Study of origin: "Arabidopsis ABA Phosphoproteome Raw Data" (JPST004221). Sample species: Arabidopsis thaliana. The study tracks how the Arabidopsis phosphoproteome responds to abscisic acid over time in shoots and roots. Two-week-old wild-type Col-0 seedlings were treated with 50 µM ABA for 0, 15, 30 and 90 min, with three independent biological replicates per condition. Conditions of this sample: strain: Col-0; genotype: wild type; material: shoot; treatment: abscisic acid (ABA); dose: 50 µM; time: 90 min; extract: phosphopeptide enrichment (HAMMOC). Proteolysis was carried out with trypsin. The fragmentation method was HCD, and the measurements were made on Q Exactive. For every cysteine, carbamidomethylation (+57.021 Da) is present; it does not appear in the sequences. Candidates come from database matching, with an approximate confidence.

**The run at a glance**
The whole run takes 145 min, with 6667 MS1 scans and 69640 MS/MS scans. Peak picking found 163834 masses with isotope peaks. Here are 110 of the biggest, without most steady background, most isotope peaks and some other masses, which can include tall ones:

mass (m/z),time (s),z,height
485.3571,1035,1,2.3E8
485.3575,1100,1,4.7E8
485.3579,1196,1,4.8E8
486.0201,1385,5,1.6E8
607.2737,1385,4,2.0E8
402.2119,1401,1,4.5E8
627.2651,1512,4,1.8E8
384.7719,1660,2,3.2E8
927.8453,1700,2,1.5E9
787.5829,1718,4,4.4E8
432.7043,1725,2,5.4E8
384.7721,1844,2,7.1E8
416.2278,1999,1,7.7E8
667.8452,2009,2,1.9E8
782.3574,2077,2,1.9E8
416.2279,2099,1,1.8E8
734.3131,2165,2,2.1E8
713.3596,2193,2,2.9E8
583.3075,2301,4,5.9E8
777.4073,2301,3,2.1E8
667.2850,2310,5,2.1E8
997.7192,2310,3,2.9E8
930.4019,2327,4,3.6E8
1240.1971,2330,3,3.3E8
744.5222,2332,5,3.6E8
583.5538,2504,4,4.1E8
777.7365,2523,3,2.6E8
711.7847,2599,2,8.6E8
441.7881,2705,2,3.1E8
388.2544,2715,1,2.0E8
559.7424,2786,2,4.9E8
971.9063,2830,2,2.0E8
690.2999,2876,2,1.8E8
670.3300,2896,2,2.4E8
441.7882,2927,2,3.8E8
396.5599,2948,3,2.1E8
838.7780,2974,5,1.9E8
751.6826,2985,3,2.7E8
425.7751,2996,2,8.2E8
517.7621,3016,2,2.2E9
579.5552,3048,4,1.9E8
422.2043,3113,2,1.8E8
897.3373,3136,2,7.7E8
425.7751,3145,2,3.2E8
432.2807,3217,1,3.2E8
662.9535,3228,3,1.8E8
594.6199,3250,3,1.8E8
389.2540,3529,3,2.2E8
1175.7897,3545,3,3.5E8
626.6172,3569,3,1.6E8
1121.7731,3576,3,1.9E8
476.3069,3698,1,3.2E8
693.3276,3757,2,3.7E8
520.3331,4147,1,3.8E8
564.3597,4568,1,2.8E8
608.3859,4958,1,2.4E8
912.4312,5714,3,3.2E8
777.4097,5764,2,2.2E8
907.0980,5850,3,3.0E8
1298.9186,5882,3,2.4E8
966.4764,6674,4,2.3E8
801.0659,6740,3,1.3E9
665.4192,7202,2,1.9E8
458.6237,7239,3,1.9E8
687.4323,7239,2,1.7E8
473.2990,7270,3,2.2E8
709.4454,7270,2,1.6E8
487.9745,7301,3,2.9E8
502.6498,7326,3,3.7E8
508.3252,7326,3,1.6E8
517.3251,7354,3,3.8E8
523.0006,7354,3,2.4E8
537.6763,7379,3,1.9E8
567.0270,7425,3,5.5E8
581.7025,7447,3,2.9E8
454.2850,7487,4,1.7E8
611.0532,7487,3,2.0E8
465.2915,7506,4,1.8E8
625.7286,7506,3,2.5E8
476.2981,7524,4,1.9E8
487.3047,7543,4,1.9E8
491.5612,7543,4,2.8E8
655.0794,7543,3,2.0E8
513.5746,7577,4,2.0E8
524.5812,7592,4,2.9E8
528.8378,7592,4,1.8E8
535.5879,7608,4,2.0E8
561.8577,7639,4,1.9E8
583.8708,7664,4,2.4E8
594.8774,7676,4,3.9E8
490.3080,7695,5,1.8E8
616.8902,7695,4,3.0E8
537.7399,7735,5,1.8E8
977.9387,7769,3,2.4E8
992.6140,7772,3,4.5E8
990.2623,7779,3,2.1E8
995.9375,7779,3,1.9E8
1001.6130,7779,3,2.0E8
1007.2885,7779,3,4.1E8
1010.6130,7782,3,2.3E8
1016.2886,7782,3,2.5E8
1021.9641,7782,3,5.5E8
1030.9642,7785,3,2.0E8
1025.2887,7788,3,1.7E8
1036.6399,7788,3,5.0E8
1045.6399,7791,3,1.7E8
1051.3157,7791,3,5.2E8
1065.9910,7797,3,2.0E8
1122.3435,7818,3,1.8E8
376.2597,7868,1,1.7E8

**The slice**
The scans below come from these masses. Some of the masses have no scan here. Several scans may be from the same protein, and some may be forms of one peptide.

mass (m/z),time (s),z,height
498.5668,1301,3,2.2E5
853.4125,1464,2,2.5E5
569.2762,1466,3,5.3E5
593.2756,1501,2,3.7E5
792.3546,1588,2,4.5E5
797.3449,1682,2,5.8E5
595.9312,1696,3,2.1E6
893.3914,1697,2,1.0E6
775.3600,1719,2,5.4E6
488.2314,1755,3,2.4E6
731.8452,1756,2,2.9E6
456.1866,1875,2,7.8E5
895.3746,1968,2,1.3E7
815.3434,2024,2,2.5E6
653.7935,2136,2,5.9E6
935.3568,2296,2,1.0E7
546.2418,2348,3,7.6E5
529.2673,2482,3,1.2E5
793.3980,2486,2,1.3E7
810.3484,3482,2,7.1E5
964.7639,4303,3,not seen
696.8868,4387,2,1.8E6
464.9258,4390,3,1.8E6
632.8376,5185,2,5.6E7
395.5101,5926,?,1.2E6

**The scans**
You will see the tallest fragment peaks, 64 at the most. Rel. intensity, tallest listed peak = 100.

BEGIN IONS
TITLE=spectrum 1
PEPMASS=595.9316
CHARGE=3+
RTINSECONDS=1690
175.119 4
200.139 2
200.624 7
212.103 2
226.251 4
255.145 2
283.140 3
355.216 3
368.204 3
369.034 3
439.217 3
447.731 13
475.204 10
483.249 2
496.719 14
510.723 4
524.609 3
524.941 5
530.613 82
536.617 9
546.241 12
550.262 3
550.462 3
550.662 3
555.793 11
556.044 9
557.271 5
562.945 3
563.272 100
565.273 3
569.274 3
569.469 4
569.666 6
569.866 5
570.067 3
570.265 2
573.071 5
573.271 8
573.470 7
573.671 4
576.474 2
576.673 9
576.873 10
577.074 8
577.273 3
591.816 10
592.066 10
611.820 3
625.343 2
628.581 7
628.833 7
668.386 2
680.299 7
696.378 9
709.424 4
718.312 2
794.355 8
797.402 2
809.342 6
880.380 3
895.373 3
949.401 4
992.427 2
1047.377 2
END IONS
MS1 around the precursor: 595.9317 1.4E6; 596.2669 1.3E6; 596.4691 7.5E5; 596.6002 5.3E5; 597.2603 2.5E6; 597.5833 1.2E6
Call: RAAS(ph)GSLAPPNADRS(ph)R (probable); RAASGS(ph)LAPPNADRS(ph)R (outside chance)
The doubt is over which residue is modified.
Assigned peaks (first sequence): 175.119 -> y(1) | 200.624 -> y(3)-H3PO4^2+ | 283.140 -> int(PNA) | 368.204 -> b(4)-H3PO4 | 447.731 -> y(8)-H3PO4^2+ | 483.249 -> y(9)-H3PO4^2+ | 496.719 -> y(8)^2+ | 563.272 -> p-H3PO4^3+ | 611.820 -> y(12)-H3PO4^2+ | 625.343 -> b(7)-H3PO4 | 696.378 -> b(8)-H3PO4 | 794.355 -> b(8) | 797.402 -> y(7)-H3PO4 | 895.373 -> y(7) | 992.427 -> y(8)

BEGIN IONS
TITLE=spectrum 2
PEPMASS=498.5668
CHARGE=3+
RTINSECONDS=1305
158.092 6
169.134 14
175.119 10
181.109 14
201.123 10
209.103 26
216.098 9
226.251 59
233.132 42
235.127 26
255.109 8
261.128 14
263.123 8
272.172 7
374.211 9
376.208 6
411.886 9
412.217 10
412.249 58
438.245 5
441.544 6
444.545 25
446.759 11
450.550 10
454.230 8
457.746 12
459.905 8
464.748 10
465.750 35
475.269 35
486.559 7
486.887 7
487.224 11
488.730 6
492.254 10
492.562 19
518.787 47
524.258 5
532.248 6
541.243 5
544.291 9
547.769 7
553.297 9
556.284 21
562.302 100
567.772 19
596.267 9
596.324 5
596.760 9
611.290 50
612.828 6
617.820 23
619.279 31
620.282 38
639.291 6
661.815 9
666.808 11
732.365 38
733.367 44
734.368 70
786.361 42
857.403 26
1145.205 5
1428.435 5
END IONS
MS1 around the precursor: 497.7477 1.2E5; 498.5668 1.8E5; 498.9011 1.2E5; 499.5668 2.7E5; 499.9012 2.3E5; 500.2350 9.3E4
Call: GSQSSGS(ph)PINARPR (secure)
Assigned peaks: 158.092 -> y(1)-NH3 | 175.119 -> y(1) | 255.109 -> b(3)-H2O | 272.172 -> y(2) | 412.249 -> y(7)^2+ | 446.759 -> y(8)-H3PO4^2+ | 450.550 -> y(12)^3+ | 475.269 -> y(9)-H3PO4^2+ | 492.562 -> p-H2O^3+ | 518.787 -> y(10)-H3PO4^2+ | 524.258 -> y(9)^2+ | 562.302 -> y(11)-H3PO4^2+ | 567.772 -> y(10)^2+ | 596.324 -> y(5)-NH3 | 611.290 -> y(11)^2+ | 666.808 -> y(12)-NH3^2+

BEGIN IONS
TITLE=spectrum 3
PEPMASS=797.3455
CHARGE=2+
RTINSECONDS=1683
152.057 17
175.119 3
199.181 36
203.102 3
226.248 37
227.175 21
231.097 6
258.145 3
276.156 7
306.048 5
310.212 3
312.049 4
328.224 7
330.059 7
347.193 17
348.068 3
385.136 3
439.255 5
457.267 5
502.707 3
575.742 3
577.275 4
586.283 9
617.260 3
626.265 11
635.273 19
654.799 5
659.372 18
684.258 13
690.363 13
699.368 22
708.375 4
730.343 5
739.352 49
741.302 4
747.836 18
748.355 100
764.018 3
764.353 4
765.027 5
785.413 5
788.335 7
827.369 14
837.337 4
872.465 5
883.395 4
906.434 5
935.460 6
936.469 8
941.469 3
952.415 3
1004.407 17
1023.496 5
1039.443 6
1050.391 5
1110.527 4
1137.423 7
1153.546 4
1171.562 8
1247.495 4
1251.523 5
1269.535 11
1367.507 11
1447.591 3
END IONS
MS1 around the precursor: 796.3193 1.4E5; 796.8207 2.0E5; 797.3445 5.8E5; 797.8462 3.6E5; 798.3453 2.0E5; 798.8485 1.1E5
Call: LITESS(ph)GS(ph)PSKAEK (probable)
Assigned peaks: 199.181 -> a(2) | 203.102 -> int(TE-CO) | 227.175 -> b(2) | 231.097 -> int(TE) | 258.145 -> y(2)-H2O | 276.156 -> y(2) | 310.212 -> b(3)-H2O | 328.224 -> b(3) | 347.193 -> y(3) | 439.255 -> b(4)-H2O | 457.267 -> b(4) | 635.273 -> y(12)-H3PO4^2+ | 659.372 -> y(6) | 684.258 -> y(12)^2+ | 748.355 -> p-H3PO4^2+ | 785.413 -> y(8)-H3PO4 | 788.335 -> p-H2O^2+ | 837.337 -> b(8)-H3PO4 | 883.395 -> y(8) | 952.415 -> y(9)-H3PO4 | 1039.443 -> y(10)-H3PO4 | 1050.391 -> y(9) | 1137.423 -> y(10) | 1247.495 -> b(11) | 1269.535 -> y(12)-H3PO4 | 1367.507 -> y(12)

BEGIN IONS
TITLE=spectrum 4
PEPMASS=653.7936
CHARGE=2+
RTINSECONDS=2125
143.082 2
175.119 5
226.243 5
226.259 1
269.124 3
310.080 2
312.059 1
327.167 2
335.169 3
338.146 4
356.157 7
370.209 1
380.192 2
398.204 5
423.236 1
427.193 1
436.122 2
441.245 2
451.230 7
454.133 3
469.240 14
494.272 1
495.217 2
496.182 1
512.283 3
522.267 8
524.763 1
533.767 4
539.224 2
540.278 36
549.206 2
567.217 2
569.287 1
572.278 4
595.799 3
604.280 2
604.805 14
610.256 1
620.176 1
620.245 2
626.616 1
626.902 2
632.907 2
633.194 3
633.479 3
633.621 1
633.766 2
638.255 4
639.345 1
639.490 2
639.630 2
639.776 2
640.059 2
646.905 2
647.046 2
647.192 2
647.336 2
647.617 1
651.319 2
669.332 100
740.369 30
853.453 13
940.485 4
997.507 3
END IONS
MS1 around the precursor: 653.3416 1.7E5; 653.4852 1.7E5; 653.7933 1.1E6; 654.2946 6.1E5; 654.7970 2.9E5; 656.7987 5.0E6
Call: AAS(ph)GSLAPPNADR (secure)
Assigned peaks: 143.082 -> b(2) | 175.119 -> y(1) | 269.124 -> b(4)-H3PO4 | 310.080 -> b(3) | 312.059 -> int(S(ph)GS) | 335.169 -> y(6)^2+ | 356.157 -> b(5)-H3PO4 | 380.192 -> int(APPN) | 436.122 -> b(5)-H2O | 454.133 -> b(5) | 469.240 -> b(6)-H3PO4 | 495.217 -> int(PPNAD) | 533.767 -> y(11)-H3PO4^2+ | 539.224 -> a(6) | 540.278 -> b(7)-H3PO4 | 549.206 -> b(6)-H2O | 567.217 -> b(6) | 569.287 -> y(12)-H3PO4^2+ | 572.278 -> y(5) | 604.805 -> p-H3PO4^2+ | 610.256 -> a(7) | 620.245 -> b(7)-H2O | 638.255 -> b(7) | 651.319 -> y(6)-H2O | 669.332 -> y(6) | 740.369 -> y(7) | 853.453 -> y(8) | 940.485 -> y(9) | 997.507 -> y(10)

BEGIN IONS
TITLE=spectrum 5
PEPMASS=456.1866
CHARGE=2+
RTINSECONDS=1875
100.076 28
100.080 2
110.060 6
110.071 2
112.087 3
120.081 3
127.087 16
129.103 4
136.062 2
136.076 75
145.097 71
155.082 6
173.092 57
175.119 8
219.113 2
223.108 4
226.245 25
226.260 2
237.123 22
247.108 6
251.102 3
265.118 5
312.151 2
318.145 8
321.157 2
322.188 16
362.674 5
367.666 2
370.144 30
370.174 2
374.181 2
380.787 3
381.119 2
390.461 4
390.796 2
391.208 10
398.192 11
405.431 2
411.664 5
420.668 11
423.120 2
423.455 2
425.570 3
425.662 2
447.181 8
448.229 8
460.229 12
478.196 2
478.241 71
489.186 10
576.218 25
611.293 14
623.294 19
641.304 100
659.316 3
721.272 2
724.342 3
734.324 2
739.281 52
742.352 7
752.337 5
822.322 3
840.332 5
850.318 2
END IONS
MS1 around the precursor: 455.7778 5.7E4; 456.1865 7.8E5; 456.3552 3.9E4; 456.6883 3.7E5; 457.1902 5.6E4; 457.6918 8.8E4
Call: ATYSS(ph)FR (secure)
Assigned peaks: 112.087 -> imm(R-NH3) | 120.081 -> imm(F) | 136.076 -> imm(Y) | 145.097 -> a(2) | 155.082 -> b(2)-H2O | 173.092 -> b(2) | 175.119 -> y(1) | 223.108 -> int(YS-CO) | 237.123 -> int(TY-CO) | 247.108 -> int(TY-H2O) | 251.102 -> int(YS) | 265.118 -> int(TY) | 318.145 -> b(3)-H2O | 321.157 -> y(5)-H3PO4^2+ | 322.188 -> y(2) | 370.144 -> y(5)^2+ | 391.208 -> y(3)-H3PO4 | 411.664 -> y(6)-H2O^2+ | 420.668 -> y(6)^2+ | 447.181 -> p-H2O^2+ | 478.241 -> y(4)-H3PO4 | 489.186 -> y(3) | 576.218 -> y(4) | 641.304 -> y(5)-H3PO4 | 721.272 -> y(5)-H2O | 739.281 -> y(5) | 742.352 -> y(6)-H3PO4 | 822.322 -> y(6)-H2O | 840.332 -> y(6)

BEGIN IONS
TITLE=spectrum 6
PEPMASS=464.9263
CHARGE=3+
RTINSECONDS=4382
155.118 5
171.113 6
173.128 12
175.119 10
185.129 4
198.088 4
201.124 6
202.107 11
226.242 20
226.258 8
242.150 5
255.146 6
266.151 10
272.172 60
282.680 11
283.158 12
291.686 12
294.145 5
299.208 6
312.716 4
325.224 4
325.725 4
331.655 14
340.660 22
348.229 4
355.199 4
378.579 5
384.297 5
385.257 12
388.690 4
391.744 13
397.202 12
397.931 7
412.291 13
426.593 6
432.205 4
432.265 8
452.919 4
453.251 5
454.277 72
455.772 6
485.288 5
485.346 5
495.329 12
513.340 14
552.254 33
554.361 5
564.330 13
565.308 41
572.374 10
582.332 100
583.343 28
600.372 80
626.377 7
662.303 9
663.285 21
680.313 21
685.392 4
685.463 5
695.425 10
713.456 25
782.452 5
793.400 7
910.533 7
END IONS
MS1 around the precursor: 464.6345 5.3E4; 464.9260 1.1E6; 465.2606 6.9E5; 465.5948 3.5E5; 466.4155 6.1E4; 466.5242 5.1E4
Call: KVALTSLQS(ph)LPR (secure)
Assigned peaks: 171.113 -> int(VA) | 173.128 -> int(SL-CO) | 175.119 -> y(1) | 185.129 -> int(AL) | 201.124 -> int(SL) | 242.150 -> int(LQ) | 255.146 -> y(2)-NH3 | 272.172 -> y(2) | 291.686 -> b(6)-H2O^2+ | 299.208 -> b(3) | 331.655 -> y(5)-H2O^2+ | 340.660 -> y(5)^2+ | 348.229 -> b(7)-H2O^2+ | 384.297 -> a(4) | 385.257 -> y(3) | 388.690 -> y(6)-NH3^2+ | 397.202 -> y(6)^2+ | 412.291 -> b(4) | 432.205 -> y(7)-NH3^2+ | 432.265 -> p-H3PO4^3+ | 454.277 -> y(4)-H3PO4 | 455.772 -> b(9)-H3PO4^2+ | 485.346 -> a(5) | 495.329 -> b(5)-H2O | 513.340 -> b(5) | 552.254 -> y(4) | 572.374 -> a(6) | 582.332 -> y(5)-H3PO4 | 583.343 -> b(6)-NH3 | 600.372 -> b(6) | 662.303 -> y(5)-H2O | 663.285 -> y(5)-NH3 | 680.313 -> y(5) | 685.463 -> a(7) | 695.425 -> y(6)-H3PO4 | 713.456 -> b(7) | 782.452 -> y(7)-H3PO4 | 793.400 -> y(6) | 910.533 -> b(9)-H3PO4

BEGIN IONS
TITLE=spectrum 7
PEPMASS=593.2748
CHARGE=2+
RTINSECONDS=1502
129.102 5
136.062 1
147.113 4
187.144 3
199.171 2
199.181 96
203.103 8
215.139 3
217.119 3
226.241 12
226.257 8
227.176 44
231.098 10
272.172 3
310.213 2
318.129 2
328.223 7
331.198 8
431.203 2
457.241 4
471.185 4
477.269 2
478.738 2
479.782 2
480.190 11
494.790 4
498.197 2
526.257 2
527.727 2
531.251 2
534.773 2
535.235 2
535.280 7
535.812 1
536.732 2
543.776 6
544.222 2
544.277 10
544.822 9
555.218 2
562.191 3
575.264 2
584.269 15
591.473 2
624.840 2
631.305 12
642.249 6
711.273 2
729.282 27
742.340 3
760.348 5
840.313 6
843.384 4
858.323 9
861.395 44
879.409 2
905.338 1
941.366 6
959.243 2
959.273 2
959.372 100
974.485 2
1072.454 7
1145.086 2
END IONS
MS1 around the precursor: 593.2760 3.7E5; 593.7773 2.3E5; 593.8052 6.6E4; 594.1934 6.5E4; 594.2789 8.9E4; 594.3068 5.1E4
Against scan 3, the neutral mass is about 408.14 Da lighter. Recurring here: that scan's b(2) and b(3). Moved by the same mass, divided by the ion's charge: scan 3's y(9) to 642.249 (y(6) here), y(10) to 729.282 (y(7) here), y(12) to 959.372 (y(9) here), y(12)^2+ to 480.190 (y(9)^2+ here).
Call: LITESSGS(ph)PSK (secure)
Assigned peaks: 129.102 -> y(1)-H2O | 147.113 -> y(1) | 187.144 -> int(IT-CO) | 199.181 -> a(2) | 203.103 -> int(TE-CO) | 215.139 -> int(IT) | 217.119 -> y(2)-NH3 | 227.176 -> b(2) | 231.098 -> int(TE) | 310.213 -> b(3)-H2O | 318.129 -> int(TES) | 328.223 -> b(3) | 331.198 -> y(3) | 431.203 -> y(9)-H3PO4^2+ | 457.241 -> y(5)-H3PO4 | 471.185 -> y(9)-H2O^2+ | 480.190 -> y(9)^2+ | 498.197 -> y(4) | 527.727 -> y(10)-H2O^2+ | 536.732 -> y(10)^2+ | 555.218 -> y(5) | 584.269 -> p-H2O^2+ | 631.305 -> y(7)-H3PO4 | 642.249 -> y(6) | 711.273 -> y(7)-H2O | 729.282 -> y(7) | 760.348 -> y(8)-H3PO4 | 840.313 -> y(8)-H2O | 858.323 -> y(8) | 861.395 -> y(9)-H3PO4 | 941.366 -> y(9)-H2O | 959.372 -> y(9) | 974.485 -> y(10)-H3PO4 | 1072.454 -> y(10)

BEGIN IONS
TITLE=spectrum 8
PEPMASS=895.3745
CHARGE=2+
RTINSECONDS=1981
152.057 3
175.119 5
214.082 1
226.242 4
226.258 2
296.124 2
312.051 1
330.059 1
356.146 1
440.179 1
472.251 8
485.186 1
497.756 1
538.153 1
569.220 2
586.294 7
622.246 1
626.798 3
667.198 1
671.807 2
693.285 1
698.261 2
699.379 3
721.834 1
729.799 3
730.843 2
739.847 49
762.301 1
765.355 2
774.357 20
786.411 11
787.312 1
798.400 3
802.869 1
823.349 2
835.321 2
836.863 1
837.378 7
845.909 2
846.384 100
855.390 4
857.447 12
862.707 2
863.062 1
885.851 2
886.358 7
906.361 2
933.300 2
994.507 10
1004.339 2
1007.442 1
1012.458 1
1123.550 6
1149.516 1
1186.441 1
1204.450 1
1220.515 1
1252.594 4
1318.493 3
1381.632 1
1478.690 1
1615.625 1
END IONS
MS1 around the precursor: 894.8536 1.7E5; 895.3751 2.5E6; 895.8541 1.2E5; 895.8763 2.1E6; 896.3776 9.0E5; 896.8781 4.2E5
Call: SGS(ph)PEEEHASINPAER (secure)
Assigned peaks: 175.119 -> y(1) | 214.082 -> b(3)-H3PO4 | 356.146 -> int(PEE) | 440.179 -> b(5)-H3PO4 | 472.251 -> y(4) | 485.186 -> int(PEEE) | 497.756 -> y(9)^2+ | 538.153 -> b(5) | 569.220 -> b(6)-H3PO4 | 586.294 -> y(5) | 622.246 -> int(PEEEH) | 626.798 -> y(11)^2+ | 667.198 -> b(6) | 693.285 -> int(PEEEHA) | 698.261 -> b(7)-H3PO4 | 699.379 -> y(6) | 730.843 -> y(13)-H2O^2+ | 739.847 -> y(13)^2+ | 774.357 -> y(14)-H3PO4^2+ | 786.411 -> y(7) | 802.869 -> y(15)-H3PO4^2+ | 823.349 -> y(14)^2+ | 835.321 -> b(8)-H3PO4 | 846.384 -> p-H3PO4^2+ | 857.447 -> y(8) | 906.361 -> b(9)-H3PO4 | 933.300 -> b(8) | 994.507 -> y(9) | 1004.339 -> b(9) | 1123.550 -> y(10) | 1186.441 -> b(11)-H2O | 1204.450 -> b(11) | 1220.515 -> b(12)-H3PO4 | 1252.594 -> y(11) | 1318.493 -> b(12) | 1381.632 -> y(12) | 1478.690 -> y(13) | 1615.625 -> b(15)

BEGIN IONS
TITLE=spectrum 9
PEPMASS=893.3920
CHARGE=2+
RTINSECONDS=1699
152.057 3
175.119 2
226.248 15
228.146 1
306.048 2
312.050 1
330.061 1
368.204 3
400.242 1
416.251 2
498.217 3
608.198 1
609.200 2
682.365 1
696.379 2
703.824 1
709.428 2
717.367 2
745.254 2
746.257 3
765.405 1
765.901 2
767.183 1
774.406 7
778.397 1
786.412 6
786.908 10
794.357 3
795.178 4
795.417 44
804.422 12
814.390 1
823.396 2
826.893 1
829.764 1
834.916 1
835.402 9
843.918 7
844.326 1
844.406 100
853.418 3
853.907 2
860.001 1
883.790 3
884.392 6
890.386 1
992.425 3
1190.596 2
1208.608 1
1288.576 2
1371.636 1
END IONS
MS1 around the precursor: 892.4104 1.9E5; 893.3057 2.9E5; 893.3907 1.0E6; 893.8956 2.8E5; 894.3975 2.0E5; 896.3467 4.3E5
The same neutral mass as scan 1, in a different charge state and at about the same time. Recurring here: that scan's b(8), y(1) and y(8).
Call: RAAS(ph)GSLAPPNADRS(ph)R (favoured); RAASGS(ph)LAPPNADRS(ph)R (outside chance)
The doubt is over which residue is modified.
Assigned peaks (first sequence): 175.119 -> y(1) | 228.146 -> b(2) | 368.204 -> b(4)-H3PO4 | 400.242 -> y(3)-H3PO4 | 498.217 -> y(3) | 696.379 -> b(8)-H3PO4 | 794.357 -> b(8) | 844.406 -> p-H3PO4^2+ | 884.392 -> p-H2O^2+ | 992.425 -> y(8) | 1190.596 -> b(13)-H3PO4 | 1288.576 -> b(13)

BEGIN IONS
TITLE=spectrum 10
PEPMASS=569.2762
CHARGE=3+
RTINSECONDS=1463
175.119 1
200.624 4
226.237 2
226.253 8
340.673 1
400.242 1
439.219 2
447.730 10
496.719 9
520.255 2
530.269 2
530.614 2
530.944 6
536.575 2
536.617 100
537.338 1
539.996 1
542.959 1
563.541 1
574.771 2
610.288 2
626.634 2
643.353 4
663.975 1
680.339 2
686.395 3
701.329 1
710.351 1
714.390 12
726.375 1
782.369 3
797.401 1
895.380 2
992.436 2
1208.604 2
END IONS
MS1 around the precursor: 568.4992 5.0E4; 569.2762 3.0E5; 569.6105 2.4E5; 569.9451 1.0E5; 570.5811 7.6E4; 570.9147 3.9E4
Against scan 1, the neutral mass is about 79.97 Da lighter. Shared peaks include scan 1's y(1), y(7), y(8) and y(8)^2+. Shifted by that mass: scan 1's b(8) to 714.390.
Call: RAASGSLAPPNADRS(ph)R (probable)
Assigned peaks: 175.119 -> y(1) | 200.624 -> y(3)-H3PO4^2+ | 400.242 -> y(3)-H3PO4 | 447.730 -> y(8)-H3PO4^2+ | 496.719 -> y(8)^2+ | 530.269 -> b(6) | 536.617 -> p-H3PO4^3+ | 643.353 -> b(7) | 686.395 -> a(8) | 714.390 -> b(8) | 726.375 -> y(15)-H3PO4^2+ | 797.401 -> y(7)-H3PO4 | 895.380 -> y(7) | 992.436 -> y(8) | 1208.604 -> b(13)

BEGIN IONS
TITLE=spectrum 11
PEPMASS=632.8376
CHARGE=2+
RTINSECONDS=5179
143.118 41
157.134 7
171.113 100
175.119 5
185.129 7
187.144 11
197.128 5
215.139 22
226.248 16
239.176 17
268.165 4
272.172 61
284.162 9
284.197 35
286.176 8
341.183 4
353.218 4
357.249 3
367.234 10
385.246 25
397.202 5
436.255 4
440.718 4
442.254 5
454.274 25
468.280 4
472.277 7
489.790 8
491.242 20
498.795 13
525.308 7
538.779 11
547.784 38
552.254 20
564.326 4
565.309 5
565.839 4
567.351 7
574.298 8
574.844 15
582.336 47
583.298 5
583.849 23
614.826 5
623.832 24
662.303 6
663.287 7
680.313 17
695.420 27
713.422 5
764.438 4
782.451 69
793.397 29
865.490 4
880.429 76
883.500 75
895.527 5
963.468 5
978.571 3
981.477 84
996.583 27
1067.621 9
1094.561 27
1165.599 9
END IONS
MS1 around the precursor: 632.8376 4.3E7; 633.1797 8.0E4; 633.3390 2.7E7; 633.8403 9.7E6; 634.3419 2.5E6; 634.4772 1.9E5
Against scan 6, the neutral mass is about 128.10 Da lighter. The peaks in common include scan 6's y(1), y(2), y(4), y(5), y(6) and y(6)^2+. Moved by the same mass: scan 6's b(3) to 171.113 (b(2) here), b(4) to 284.197 (b(3) here), b(5) to 385.246 (b(4) here), b(6) to 472.277 (b(5) here).
Call: VALTSLQS(ph)LPR (secure)
Assigned peaks: 143.118 -> a(2) | 157.134 -> int(AL-CO) | 171.113 -> b(2) | 175.119 -> y(1) | 185.129 -> int(AL) | 187.144 -> int(LT-CO) | 197.128 -> int(LT-H2O) | 215.139 -> int(LT) | 268.165 -> int(ALT-H2O) | 272.172 -> y(2) | 284.197 -> b(3) | 286.176 -> int(ALT) | 357.249 -> a(4) | 367.234 -> b(4)-H2O | 385.246 -> b(4) | 397.202 -> y(6)^2+ | 440.718 -> y(7)^2+ | 442.254 -> y(8)-H3PO4^2+ | 472.277 -> b(5) | 491.242 -> y(8)^2+ | 498.795 -> y(9)-H3PO4^2+ | 538.779 -> y(9)-H2O^2+ | 547.784 -> y(9)^2+ | 552.254 -> y(4) | 567.351 -> b(6)-H2O | 574.298 -> y(10)-H2O^2+ | 582.336 -> y(5)-H3PO4 | 583.298 -> y(10)^2+ | 583.849 -> p-H3PO4^2+ | 623.832 -> p-H2O^2+ | 662.303 -> y(5)-H2O | 663.287 -> y(5)-NH3 | 680.313 -> y(5) | 713.422 -> b(7) | 793.397 -> y(6) | 883.500 -> y(8)-H3PO4 | 895.527 -> b(9)-H3PO4 | 963.468 -> y(8)-H2O | 981.477 -> y(8) | 996.583 -> y(9)-H3PO4 | 1067.621 -> y(10)-H3PO4 | 1094.561 -> y(9) | 1165.599 -> y(10)

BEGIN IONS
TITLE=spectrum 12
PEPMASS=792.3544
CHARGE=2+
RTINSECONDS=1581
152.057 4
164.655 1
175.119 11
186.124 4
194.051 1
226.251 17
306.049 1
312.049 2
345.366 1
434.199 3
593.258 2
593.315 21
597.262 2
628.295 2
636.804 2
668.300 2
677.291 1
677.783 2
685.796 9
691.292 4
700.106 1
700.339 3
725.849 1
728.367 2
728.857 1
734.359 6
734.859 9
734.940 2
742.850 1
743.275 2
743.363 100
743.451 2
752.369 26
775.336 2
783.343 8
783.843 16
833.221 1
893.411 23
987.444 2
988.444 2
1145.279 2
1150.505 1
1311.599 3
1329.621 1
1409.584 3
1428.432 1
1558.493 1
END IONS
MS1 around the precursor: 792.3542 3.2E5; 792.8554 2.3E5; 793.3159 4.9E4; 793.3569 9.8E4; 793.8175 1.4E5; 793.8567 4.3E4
Call: NVPRGS(ph)PQAYGSDR (probable)
Assigned peaks: 175.119 -> y(1) | 186.124 -> a(2) | 434.199 -> y(4) | 593.315 -> b(6)-H3PO4 | 597.262 -> y(5) | 636.804 -> y(12)-H3PO4^2+ | 668.300 -> y(6) | 685.796 -> y(12)^2+ | 691.292 -> b(6) | 743.363 -> p-H3PO4^2+ | 783.343 -> p-H2O^2+ | 783.843 -> p-NH3^2+ | 893.411 -> y(8) | 987.444 -> b(9) | 988.444 -> b(9) isotope | 1150.505 -> b(10) | 1311.599 -> b(13)-H3PO4 | 1409.584 -> b(13)

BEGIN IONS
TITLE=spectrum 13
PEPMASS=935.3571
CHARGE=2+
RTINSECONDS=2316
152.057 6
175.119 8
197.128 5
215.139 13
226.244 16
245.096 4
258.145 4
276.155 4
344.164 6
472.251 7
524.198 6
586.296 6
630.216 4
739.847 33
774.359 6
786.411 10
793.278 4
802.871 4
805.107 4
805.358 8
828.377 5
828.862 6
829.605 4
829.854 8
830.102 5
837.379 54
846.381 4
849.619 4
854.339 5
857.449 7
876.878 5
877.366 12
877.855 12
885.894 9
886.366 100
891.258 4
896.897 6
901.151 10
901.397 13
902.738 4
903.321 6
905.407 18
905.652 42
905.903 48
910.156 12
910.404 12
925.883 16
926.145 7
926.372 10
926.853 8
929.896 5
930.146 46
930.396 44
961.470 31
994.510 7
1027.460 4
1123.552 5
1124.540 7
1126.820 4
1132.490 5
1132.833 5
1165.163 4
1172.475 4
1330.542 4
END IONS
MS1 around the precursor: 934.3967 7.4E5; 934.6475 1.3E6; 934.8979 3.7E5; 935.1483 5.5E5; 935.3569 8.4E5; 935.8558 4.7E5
Relative to scan 8, this peptide measures about 79.97 Da heavier. The peaks in common include that scan's y(1), y(4), y(5), y(7), y(8), y(9), y(10) and y(13)^2+.
Call: S(ph)GS(ph)PEEEHASINPAER (secure)
Assigned peaks: 175.119 -> y(1) | 472.251 -> y(4) | 586.296 -> y(5) | 739.847 -> y(13)^2+ | 774.359 -> y(14)-H3PO4^2+ | 786.411 -> y(7) | 802.871 -> y(15)-H3PO4^2+ | 857.449 -> y(8) | 886.366 -> p-H3PO4^2+ | 926.853 -> p-NH3^2+ | 994.510 -> y(9) | 1123.552 -> y(10)

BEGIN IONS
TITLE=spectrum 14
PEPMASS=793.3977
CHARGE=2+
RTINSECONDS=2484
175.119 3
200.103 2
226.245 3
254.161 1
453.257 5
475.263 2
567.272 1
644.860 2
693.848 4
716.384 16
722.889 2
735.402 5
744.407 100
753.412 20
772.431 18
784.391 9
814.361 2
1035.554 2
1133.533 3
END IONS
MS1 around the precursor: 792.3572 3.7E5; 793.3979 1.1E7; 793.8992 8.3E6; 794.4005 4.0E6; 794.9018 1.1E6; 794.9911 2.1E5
Call: AQPRPPS(ph)PSLTAQR (probable)
Assigned peaks: 175.119 -> y(1) | 200.103 -> b(2) | 254.161 -> int(PR) | 453.257 -> b(4) | 475.263 -> y(4) | 567.272 -> y(10)^2+ | 644.860 -> y(12)-H3PO4^2+ | 693.848 -> y(12)^2+ | 716.384 -> b(7)-H3PO4 | 744.407 -> p-H3PO4^2+ | 772.431 -> y(7) | 784.391 -> p-H2O^2+ | 814.361 -> b(7) | 1035.554 -> y(10)-H3PO4 | 1133.533 -> y(10)

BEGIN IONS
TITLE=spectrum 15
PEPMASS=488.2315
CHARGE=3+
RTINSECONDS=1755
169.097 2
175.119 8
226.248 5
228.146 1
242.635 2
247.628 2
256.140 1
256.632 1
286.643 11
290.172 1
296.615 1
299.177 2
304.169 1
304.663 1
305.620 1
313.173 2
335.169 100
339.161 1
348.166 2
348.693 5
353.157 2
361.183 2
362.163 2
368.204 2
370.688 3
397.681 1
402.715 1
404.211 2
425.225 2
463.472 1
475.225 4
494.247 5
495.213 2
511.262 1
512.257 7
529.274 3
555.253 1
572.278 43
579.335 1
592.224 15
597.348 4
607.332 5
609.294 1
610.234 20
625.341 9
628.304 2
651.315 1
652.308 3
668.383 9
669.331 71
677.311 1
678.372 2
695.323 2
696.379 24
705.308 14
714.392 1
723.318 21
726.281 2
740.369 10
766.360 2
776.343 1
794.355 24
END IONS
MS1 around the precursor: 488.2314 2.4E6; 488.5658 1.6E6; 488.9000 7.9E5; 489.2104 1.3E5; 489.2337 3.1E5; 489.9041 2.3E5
Relative to scan 4, the neutral mass is about 156.10 Da heavier. The peaks in common include that scan's y(1), y(5), y(6), y(6)^2+ and y(7). Shifted by that mass: that scan's b(5) to 610.234 (b(6) here), b(6) to 723.318 (b(7) here), b(7) to 794.355 (b(8) here).
Call: RAAS(ph)GSLAPPNADR (secure)
Assigned peaks: 169.097 -> int(AP) | 175.119 -> y(1) | 228.146 -> b(2) | 256.632 -> b(6)-H3PO4^2+ | 286.643 -> y(5)^2+ | 296.615 -> b(6)-H2O^2+ | 305.620 -> b(6)^2+ | 313.173 -> b(7)-H3PO4^2+ | 335.169 -> y(6)^2+ | 348.693 -> b(8)-H3PO4^2+ | 353.157 -> b(7)-H2O^2+ | 361.183 -> y(3) | 362.163 -> b(7)^2+ | 368.204 -> b(4)-H3PO4 | 370.688 -> y(7)^2+ | 397.681 -> b(8)^2+ | 425.225 -> b(5)-H3PO4 | 475.225 -> y(4) | 512.257 -> b(6)-H3PO4 | 555.253 -> y(5)-NH3 | 572.278 -> y(5) | 592.224 -> b(6)-H2O | 610.234 -> b(6) | 625.341 -> b(7)-H3PO4 | 651.315 -> y(6)-H2O | 652.308 -> y(6)-NH3 | 669.331 -> y(6) | 695.323 -> a(7) | 696.379 -> b(8)-H3PO4 | 705.308 -> b(7)-H2O | 723.318 -> b(7) | 740.369 -> y(7) | 766.360 -> a(8) | 776.343 -> b(8)-H2O | 794.355 -> b(8)

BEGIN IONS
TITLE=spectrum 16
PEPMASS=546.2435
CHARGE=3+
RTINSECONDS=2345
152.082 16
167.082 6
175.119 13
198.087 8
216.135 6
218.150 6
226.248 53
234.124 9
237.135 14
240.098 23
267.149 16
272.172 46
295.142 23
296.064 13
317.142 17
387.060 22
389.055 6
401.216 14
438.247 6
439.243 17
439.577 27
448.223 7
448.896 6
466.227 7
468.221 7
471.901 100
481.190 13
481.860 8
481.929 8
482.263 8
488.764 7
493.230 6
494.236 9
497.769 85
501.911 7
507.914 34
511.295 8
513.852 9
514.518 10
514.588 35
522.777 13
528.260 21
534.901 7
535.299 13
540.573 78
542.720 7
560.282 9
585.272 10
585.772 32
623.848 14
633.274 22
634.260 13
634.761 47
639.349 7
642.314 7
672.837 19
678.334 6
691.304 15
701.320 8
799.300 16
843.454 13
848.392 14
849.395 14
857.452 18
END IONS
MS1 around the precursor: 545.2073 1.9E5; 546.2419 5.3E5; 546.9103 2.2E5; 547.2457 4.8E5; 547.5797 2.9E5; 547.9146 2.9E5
Call: QQLPSHGSSS(ph)FPER (uncertain); QQLPSHGSS(ph)SFPER (outside chance); QQLPSHGS(ph)SSFPER (outside chance)
The doubt is over which residue is modified.
Assigned peaks (first sequence): 175.119 -> y(1) | 240.098 -> b(2)-NH3 | 401.216 -> y(3) | 493.230 -> y(9)-H3PO4^2+ | 540.573 -> p-NH3^3+ | 585.272 -> y(11)-H3PO4^2+ | 634.260 -> y(11)^2+ | 848.392 -> y(8)-H3PO4 | 849.395 -> y(8)-H3PO4 isotope

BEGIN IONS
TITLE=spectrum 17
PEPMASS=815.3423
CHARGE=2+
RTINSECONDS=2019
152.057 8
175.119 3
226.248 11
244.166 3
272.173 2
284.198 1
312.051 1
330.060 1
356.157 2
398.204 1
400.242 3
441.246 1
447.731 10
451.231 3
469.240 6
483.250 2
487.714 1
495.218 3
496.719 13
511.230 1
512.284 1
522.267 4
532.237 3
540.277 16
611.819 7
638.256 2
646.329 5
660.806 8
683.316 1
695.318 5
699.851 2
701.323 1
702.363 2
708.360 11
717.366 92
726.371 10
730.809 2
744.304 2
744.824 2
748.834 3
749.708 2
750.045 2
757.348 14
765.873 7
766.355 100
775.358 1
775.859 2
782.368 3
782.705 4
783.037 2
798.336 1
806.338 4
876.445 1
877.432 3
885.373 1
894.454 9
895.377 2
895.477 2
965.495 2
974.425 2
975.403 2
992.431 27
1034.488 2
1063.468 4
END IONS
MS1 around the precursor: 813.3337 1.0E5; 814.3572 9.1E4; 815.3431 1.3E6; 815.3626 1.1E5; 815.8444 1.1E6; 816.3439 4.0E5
Compared with scan 10, this peptide measures about 76.14 Da lighter. Shared peaks include that scan's y(1), y(7), y(8) and y(8)^2+. Shifted by that mass: scan 10's b(8) to 638.256 (b(7) here).
Call: AAS(ph)GSLAPPNADRS(ph)R (secure)
Assigned peaks: 175.119 -> y(1) | 356.157 -> b(5)-H3PO4 | 400.242 -> y(3)-H3PO4 | 447.731 -> y(8)-H3PO4^2+ | 469.240 -> b(6)-H3PO4 | 483.250 -> y(9)-H3PO4^2+ | 487.714 -> y(8)-H2O^2+ | 495.218 -> int(PPNAD) | 496.719 -> y(8)^2+ | 532.237 -> y(9)^2+ | 540.277 -> b(7)-H3PO4 | 611.819 -> y(12)-H3PO4^2+ | 638.256 -> b(7) | 660.806 -> y(12)^2+ | 695.318 -> y(13)-H3PO4^2+ | 744.304 -> y(13)^2+ | 766.355 -> p-H3PO4^2+ | 806.338 -> p-H2O^2+ | 894.454 -> y(8)-H3PO4 | 895.377 -> y(7) | 965.495 -> y(9)-H3PO4 | 974.425 -> y(8)-H2O | 975.403 -> y(8)-NH3 | 992.431 -> y(8) | 1034.488 -> b(12)-H3PO4 | 1063.468 -> y(9)

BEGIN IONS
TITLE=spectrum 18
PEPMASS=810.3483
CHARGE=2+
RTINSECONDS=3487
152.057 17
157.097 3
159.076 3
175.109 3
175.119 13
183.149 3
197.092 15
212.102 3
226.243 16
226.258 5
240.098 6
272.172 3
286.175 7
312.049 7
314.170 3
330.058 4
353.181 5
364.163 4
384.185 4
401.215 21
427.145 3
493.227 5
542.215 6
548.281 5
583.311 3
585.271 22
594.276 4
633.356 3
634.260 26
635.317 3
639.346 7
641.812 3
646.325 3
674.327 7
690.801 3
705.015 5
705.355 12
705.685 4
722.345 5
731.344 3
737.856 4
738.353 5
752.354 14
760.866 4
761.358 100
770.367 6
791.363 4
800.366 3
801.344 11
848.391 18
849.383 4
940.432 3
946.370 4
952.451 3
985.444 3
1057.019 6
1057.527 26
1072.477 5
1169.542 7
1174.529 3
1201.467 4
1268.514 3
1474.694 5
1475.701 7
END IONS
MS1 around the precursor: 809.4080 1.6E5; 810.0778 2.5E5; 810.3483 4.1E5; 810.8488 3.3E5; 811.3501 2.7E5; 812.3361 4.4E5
Call: (pyro)-QQLPSHGS(ph)SSFPER (probable)
Assigned peaks: 175.119 -> y(1) | 212.102 -> a(2) | 240.098 -> b(2) | 353.181 -> b(3) | 384.185 -> y(3)-NH3 | 401.215 -> y(3) | 493.227 -> y(9)-H3PO4^2+ | 542.215 -> y(9)^2+ | 548.281 -> y(4) | 585.271 -> y(11)-H3PO4^2+ | 634.260 -> y(11)^2+ | 635.317 -> y(5) | 641.812 -> y(12)-H3PO4^2+ | 674.327 -> b(6) | 690.801 -> y(12)^2+ | 722.345 -> y(6) | 731.344 -> b(7) | 761.358 -> p-H3PO4^2+ | 791.363 -> y(7)-H3PO4 | 800.366 -> b(8)-H3PO4 | 801.344 -> p-H2O^2+ | 848.391 -> y(8)-H3PO4 | 946.370 -> y(8) | 985.444 -> y(9)-H3PO4 | 1072.477 -> y(10)-H3PO4 | 1169.542 -> y(11)-H3PO4 | 1201.467 -> b(11)-H2O

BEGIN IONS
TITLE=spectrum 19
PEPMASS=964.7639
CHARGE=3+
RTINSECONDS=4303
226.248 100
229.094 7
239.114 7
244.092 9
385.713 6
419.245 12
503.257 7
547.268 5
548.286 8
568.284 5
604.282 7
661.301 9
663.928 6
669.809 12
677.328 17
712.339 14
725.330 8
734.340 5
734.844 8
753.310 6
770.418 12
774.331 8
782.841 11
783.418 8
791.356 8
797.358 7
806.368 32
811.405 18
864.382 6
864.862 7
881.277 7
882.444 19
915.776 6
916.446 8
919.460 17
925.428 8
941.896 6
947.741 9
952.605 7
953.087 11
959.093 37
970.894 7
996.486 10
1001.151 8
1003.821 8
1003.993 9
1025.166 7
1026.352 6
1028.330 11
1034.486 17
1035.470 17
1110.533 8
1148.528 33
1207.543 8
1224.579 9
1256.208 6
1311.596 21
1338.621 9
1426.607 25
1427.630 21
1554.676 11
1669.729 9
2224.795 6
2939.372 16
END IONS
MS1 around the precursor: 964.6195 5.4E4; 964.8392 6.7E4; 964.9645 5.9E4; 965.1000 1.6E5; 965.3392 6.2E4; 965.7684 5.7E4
Call: QDRPAGSVANNNNQDYNDIEEEMIR (secure)
Assigned peaks: 229.094 -> int(NN) | 244.092 -> b(2) | 419.245 -> y(3) | 548.286 -> y(4) | 568.284 -> b(5) | 604.282 -> b(12)-NH3^2+ | 661.301 -> b(13)-NH3^2+ | 669.809 -> b(13)^2+ | 677.328 -> y(5) | 712.339 -> b(7) | 725.330 -> b(14)-NH3^2+ | 782.841 -> b(15)-NH3^2+ | 791.356 -> b(15)^2+ | 806.368 -> y(6) | 811.405 -> b(8) | 864.382 -> b(16)-NH3^2+ | 882.444 -> b(9) | 919.460 -> y(7) | 959.093 -> p-NH3^3+ | 996.486 -> b(10) | 1034.486 -> y(8) | 1110.533 -> b(11) | 1148.528 -> y(9) | 1207.543 -> b(12)-NH3 | 1224.579 -> b(12) | 1311.596 -> y(10) | 1338.621 -> b(13) | 1426.607 -> y(11) | 1554.676 -> y(12)

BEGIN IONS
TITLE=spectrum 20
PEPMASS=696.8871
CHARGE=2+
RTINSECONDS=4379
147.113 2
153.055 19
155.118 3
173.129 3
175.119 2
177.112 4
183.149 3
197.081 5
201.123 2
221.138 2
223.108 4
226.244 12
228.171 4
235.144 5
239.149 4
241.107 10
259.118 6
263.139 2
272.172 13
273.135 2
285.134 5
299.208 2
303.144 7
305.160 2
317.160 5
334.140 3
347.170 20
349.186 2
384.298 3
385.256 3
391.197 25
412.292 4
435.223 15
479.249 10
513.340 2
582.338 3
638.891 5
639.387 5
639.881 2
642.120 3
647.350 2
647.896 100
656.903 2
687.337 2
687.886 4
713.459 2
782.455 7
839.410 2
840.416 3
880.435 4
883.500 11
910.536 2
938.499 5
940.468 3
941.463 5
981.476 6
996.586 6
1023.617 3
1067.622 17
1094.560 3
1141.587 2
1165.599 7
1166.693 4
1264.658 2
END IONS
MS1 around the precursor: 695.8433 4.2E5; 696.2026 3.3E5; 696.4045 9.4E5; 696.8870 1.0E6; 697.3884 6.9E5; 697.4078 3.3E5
Same neutral mass as scan 6, at another charge and at about the same time. The peaks in common include scan 6's b(3), b(4), b(5), b(7), y(1), y(2) and y(3).
Call: KVALTSLQS(ph)LPR (secure)
Assigned peaks: 173.129 -> int(SL-CO) | 175.119 -> y(1) | 201.123 -> int(SL) | 228.171 -> b(2) | 272.172 -> y(2) | 299.208 -> b(3) | 384.298 -> a(4) | 385.256 -> y(3) | 412.292 -> b(4) | 513.340 -> b(5) | 582.338 -> y(5)-H3PO4 | 647.896 -> p-H3PO4^2+ | 687.886 -> p-H2O^2+ | 713.459 -> b(7) | 782.455 -> y(7)-H3PO4 | 880.435 -> y(7) | 883.500 -> y(8)-H3PO4 | 910.536 -> b(9)-H3PO4 | 981.476 -> y(8) | 996.586 -> y(9)-H3PO4 | 1023.617 -> b(10)-H3PO4 | 1067.622 -> y(10)-H3PO4 | 1094.560 -> y(9) | 1165.599 -> y(10) | 1166.693 -> y(11)-H3PO4 | 1264.658 -> y(11)

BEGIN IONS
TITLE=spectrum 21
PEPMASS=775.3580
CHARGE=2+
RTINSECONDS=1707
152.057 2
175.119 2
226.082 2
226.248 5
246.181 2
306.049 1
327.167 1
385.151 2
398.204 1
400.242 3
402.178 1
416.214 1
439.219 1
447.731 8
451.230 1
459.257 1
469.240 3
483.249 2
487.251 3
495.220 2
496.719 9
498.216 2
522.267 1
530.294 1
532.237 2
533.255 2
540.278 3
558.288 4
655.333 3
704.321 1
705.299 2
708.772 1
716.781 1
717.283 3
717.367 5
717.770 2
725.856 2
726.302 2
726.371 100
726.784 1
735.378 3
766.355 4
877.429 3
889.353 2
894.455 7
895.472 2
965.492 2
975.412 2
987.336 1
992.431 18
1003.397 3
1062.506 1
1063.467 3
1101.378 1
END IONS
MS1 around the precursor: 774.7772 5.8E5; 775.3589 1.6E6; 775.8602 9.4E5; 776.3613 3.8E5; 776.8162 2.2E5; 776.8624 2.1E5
Relative to scan 17, the neutral mass is about 79.97 Da lighter. The peaks in common include scan 17's y(1), y(8), y(8)^2+, y(9) and y(9)^2+. Moved by the same mass, divided by the ion's charge: scan 17's b(7) to 558.288, y(13)^2+ to 704.321.
Call: AASGSLAPPNADRS(ph)R (probable)
Assigned peaks: 175.119 -> y(1) | 400.242 -> y(3)-H3PO4 | 447.731 -> y(8)-H3PO4^2+ | 459.257 -> a(6) | 469.240 -> b(6)-H2O | 483.249 -> y(9)-H3PO4^2+ | 487.251 -> b(6) | 495.220 -> int(PPNAD) | 496.719 -> y(8)^2+ | 498.216 -> y(3) | 530.294 -> a(7) | 532.237 -> y(9)^2+ | 540.278 -> b(7)-H2O | 558.288 -> b(7) | 704.321 -> y(13)^2+ | 726.371 -> p-H3PO4^2+ | 766.355 -> p-H2O^2+ | 894.455 -> y(8)-H3PO4 | 965.492 -> y(9)-H3PO4 | 975.412 -> y(8)-NH3 | 992.431 -> y(8) | 1063.467 -> y(9)

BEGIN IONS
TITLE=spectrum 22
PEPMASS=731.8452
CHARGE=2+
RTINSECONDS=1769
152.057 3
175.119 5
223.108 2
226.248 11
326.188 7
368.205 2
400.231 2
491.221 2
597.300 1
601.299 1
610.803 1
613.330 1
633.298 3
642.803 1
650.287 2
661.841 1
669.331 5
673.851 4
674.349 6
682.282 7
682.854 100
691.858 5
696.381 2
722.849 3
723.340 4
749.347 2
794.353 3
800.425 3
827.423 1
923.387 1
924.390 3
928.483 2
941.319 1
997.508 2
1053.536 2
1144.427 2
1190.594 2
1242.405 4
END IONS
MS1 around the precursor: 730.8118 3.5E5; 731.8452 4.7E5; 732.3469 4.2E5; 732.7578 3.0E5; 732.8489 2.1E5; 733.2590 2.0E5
Same neutral mass as scan 15, in a different charge state and at about the same time. Recurring here: scan 15's b(8), y(1) and y(6).
Call: RAAS(ph)GSLAPPNADR (uncertain)
Assigned peaks: 175.119 -> y(1) | 368.205 -> b(4)-H3PO4 | 669.331 -> y(6) | 682.854 -> p-H3PO4^2+ | 696.381 -> b(8)-H3PO4 | 722.849 -> p-H2O^2+ | 723.340 -> p-NH3^2+ | 794.353 -> b(8) | 997.508 -> y(10) | 1190.594 -> b(13)-H3PO4

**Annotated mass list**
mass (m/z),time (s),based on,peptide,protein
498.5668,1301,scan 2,GSQSSGS(ph)PINARPR,SEC5A
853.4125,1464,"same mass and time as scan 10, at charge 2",RAASGSLAPPNADRS(ph)R,PUX8
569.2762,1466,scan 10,RAASGSLAPPNADRS(ph)R,PUX8
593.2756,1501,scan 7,LITESSGS(ph)PSK,SEC5A
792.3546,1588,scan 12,NVPRGS(ph)PQAYGSDR,At3g62330 (Q9LZQ7)
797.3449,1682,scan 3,LITESS(ph)GS(ph)PSKAEK,SEC5A
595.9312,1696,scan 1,RAAS(ph)GSLAPPNADRS(ph)R (site uncertain),PUX8
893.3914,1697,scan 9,RAAS(ph)GSLAPPNADRS(ph)R (site uncertain),PUX8
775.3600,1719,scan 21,AASGSLAPPNADRS(ph)R,PUX8
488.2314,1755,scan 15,RAAS(ph)GSLAPPNADR,PUX8
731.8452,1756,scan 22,RAAS(ph)GSLAPPNADR (uncertain),"PUX8, if the peptide is right"
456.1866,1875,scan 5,ATYSS(ph)FR,SEC5A
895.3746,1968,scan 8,SGS(ph)PEEEHASINPAER,PUX8
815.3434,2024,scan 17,AAS(ph)GSLAPPNADRS(ph)R,PUX8
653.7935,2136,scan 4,AAS(ph)GSLAPPNADR,PUX8
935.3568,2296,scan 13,S(ph)GS(ph)PEEEHASINPAER,PUX8
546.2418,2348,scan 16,QQLPSHGSSS(ph)FPER (site uncertain),At3g62330 (Q9LZQ7)
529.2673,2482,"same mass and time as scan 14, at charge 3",AQPRPPS(ph)PSLTAQR,PUX8
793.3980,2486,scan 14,AQPRPPS(ph)PSLTAQR,PUX8
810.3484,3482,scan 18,(pyro)-QQLPSHGS(ph)SSFPER,At3g62330 (Q9LZQ7)
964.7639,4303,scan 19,QDRPAGSVANNNNQDYNDIEEEMIR,PUX8
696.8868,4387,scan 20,KVALTSLQS(ph)LPR,SEC5A
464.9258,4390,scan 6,KVALTSLQS(ph)LPR,SEC5A
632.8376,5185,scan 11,VALTSLQS(ph)LPR,SEC5A
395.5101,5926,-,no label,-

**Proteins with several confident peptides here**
- Scans 1, 4, 8, 9, 10, 13, 14, 15, 17, 19 and 21: 7 peptides of Plant UBX domain-containing protein 8 (PUX8, F4JPR7). These scans cover residues 180-204, 310-341 and 388-401 of its 564 residues. Scan 22 may belong here too.
- Scans 2, 3, 5, 6, 7, 11 and 20: 6 peptides of Exocyst complex component SEC5A (SEC5A, Q8S3U9). These scans cover residues 172-183, 203-216, 1057-1063 and 1075-1088 of its 1090 residues.
- Scans 12, 16 and 18: 2 peptides of At3g62330 (T12C14_30, Q9LZQ7). These scans cover residues 216-229 and 253-266 of its 479 residues.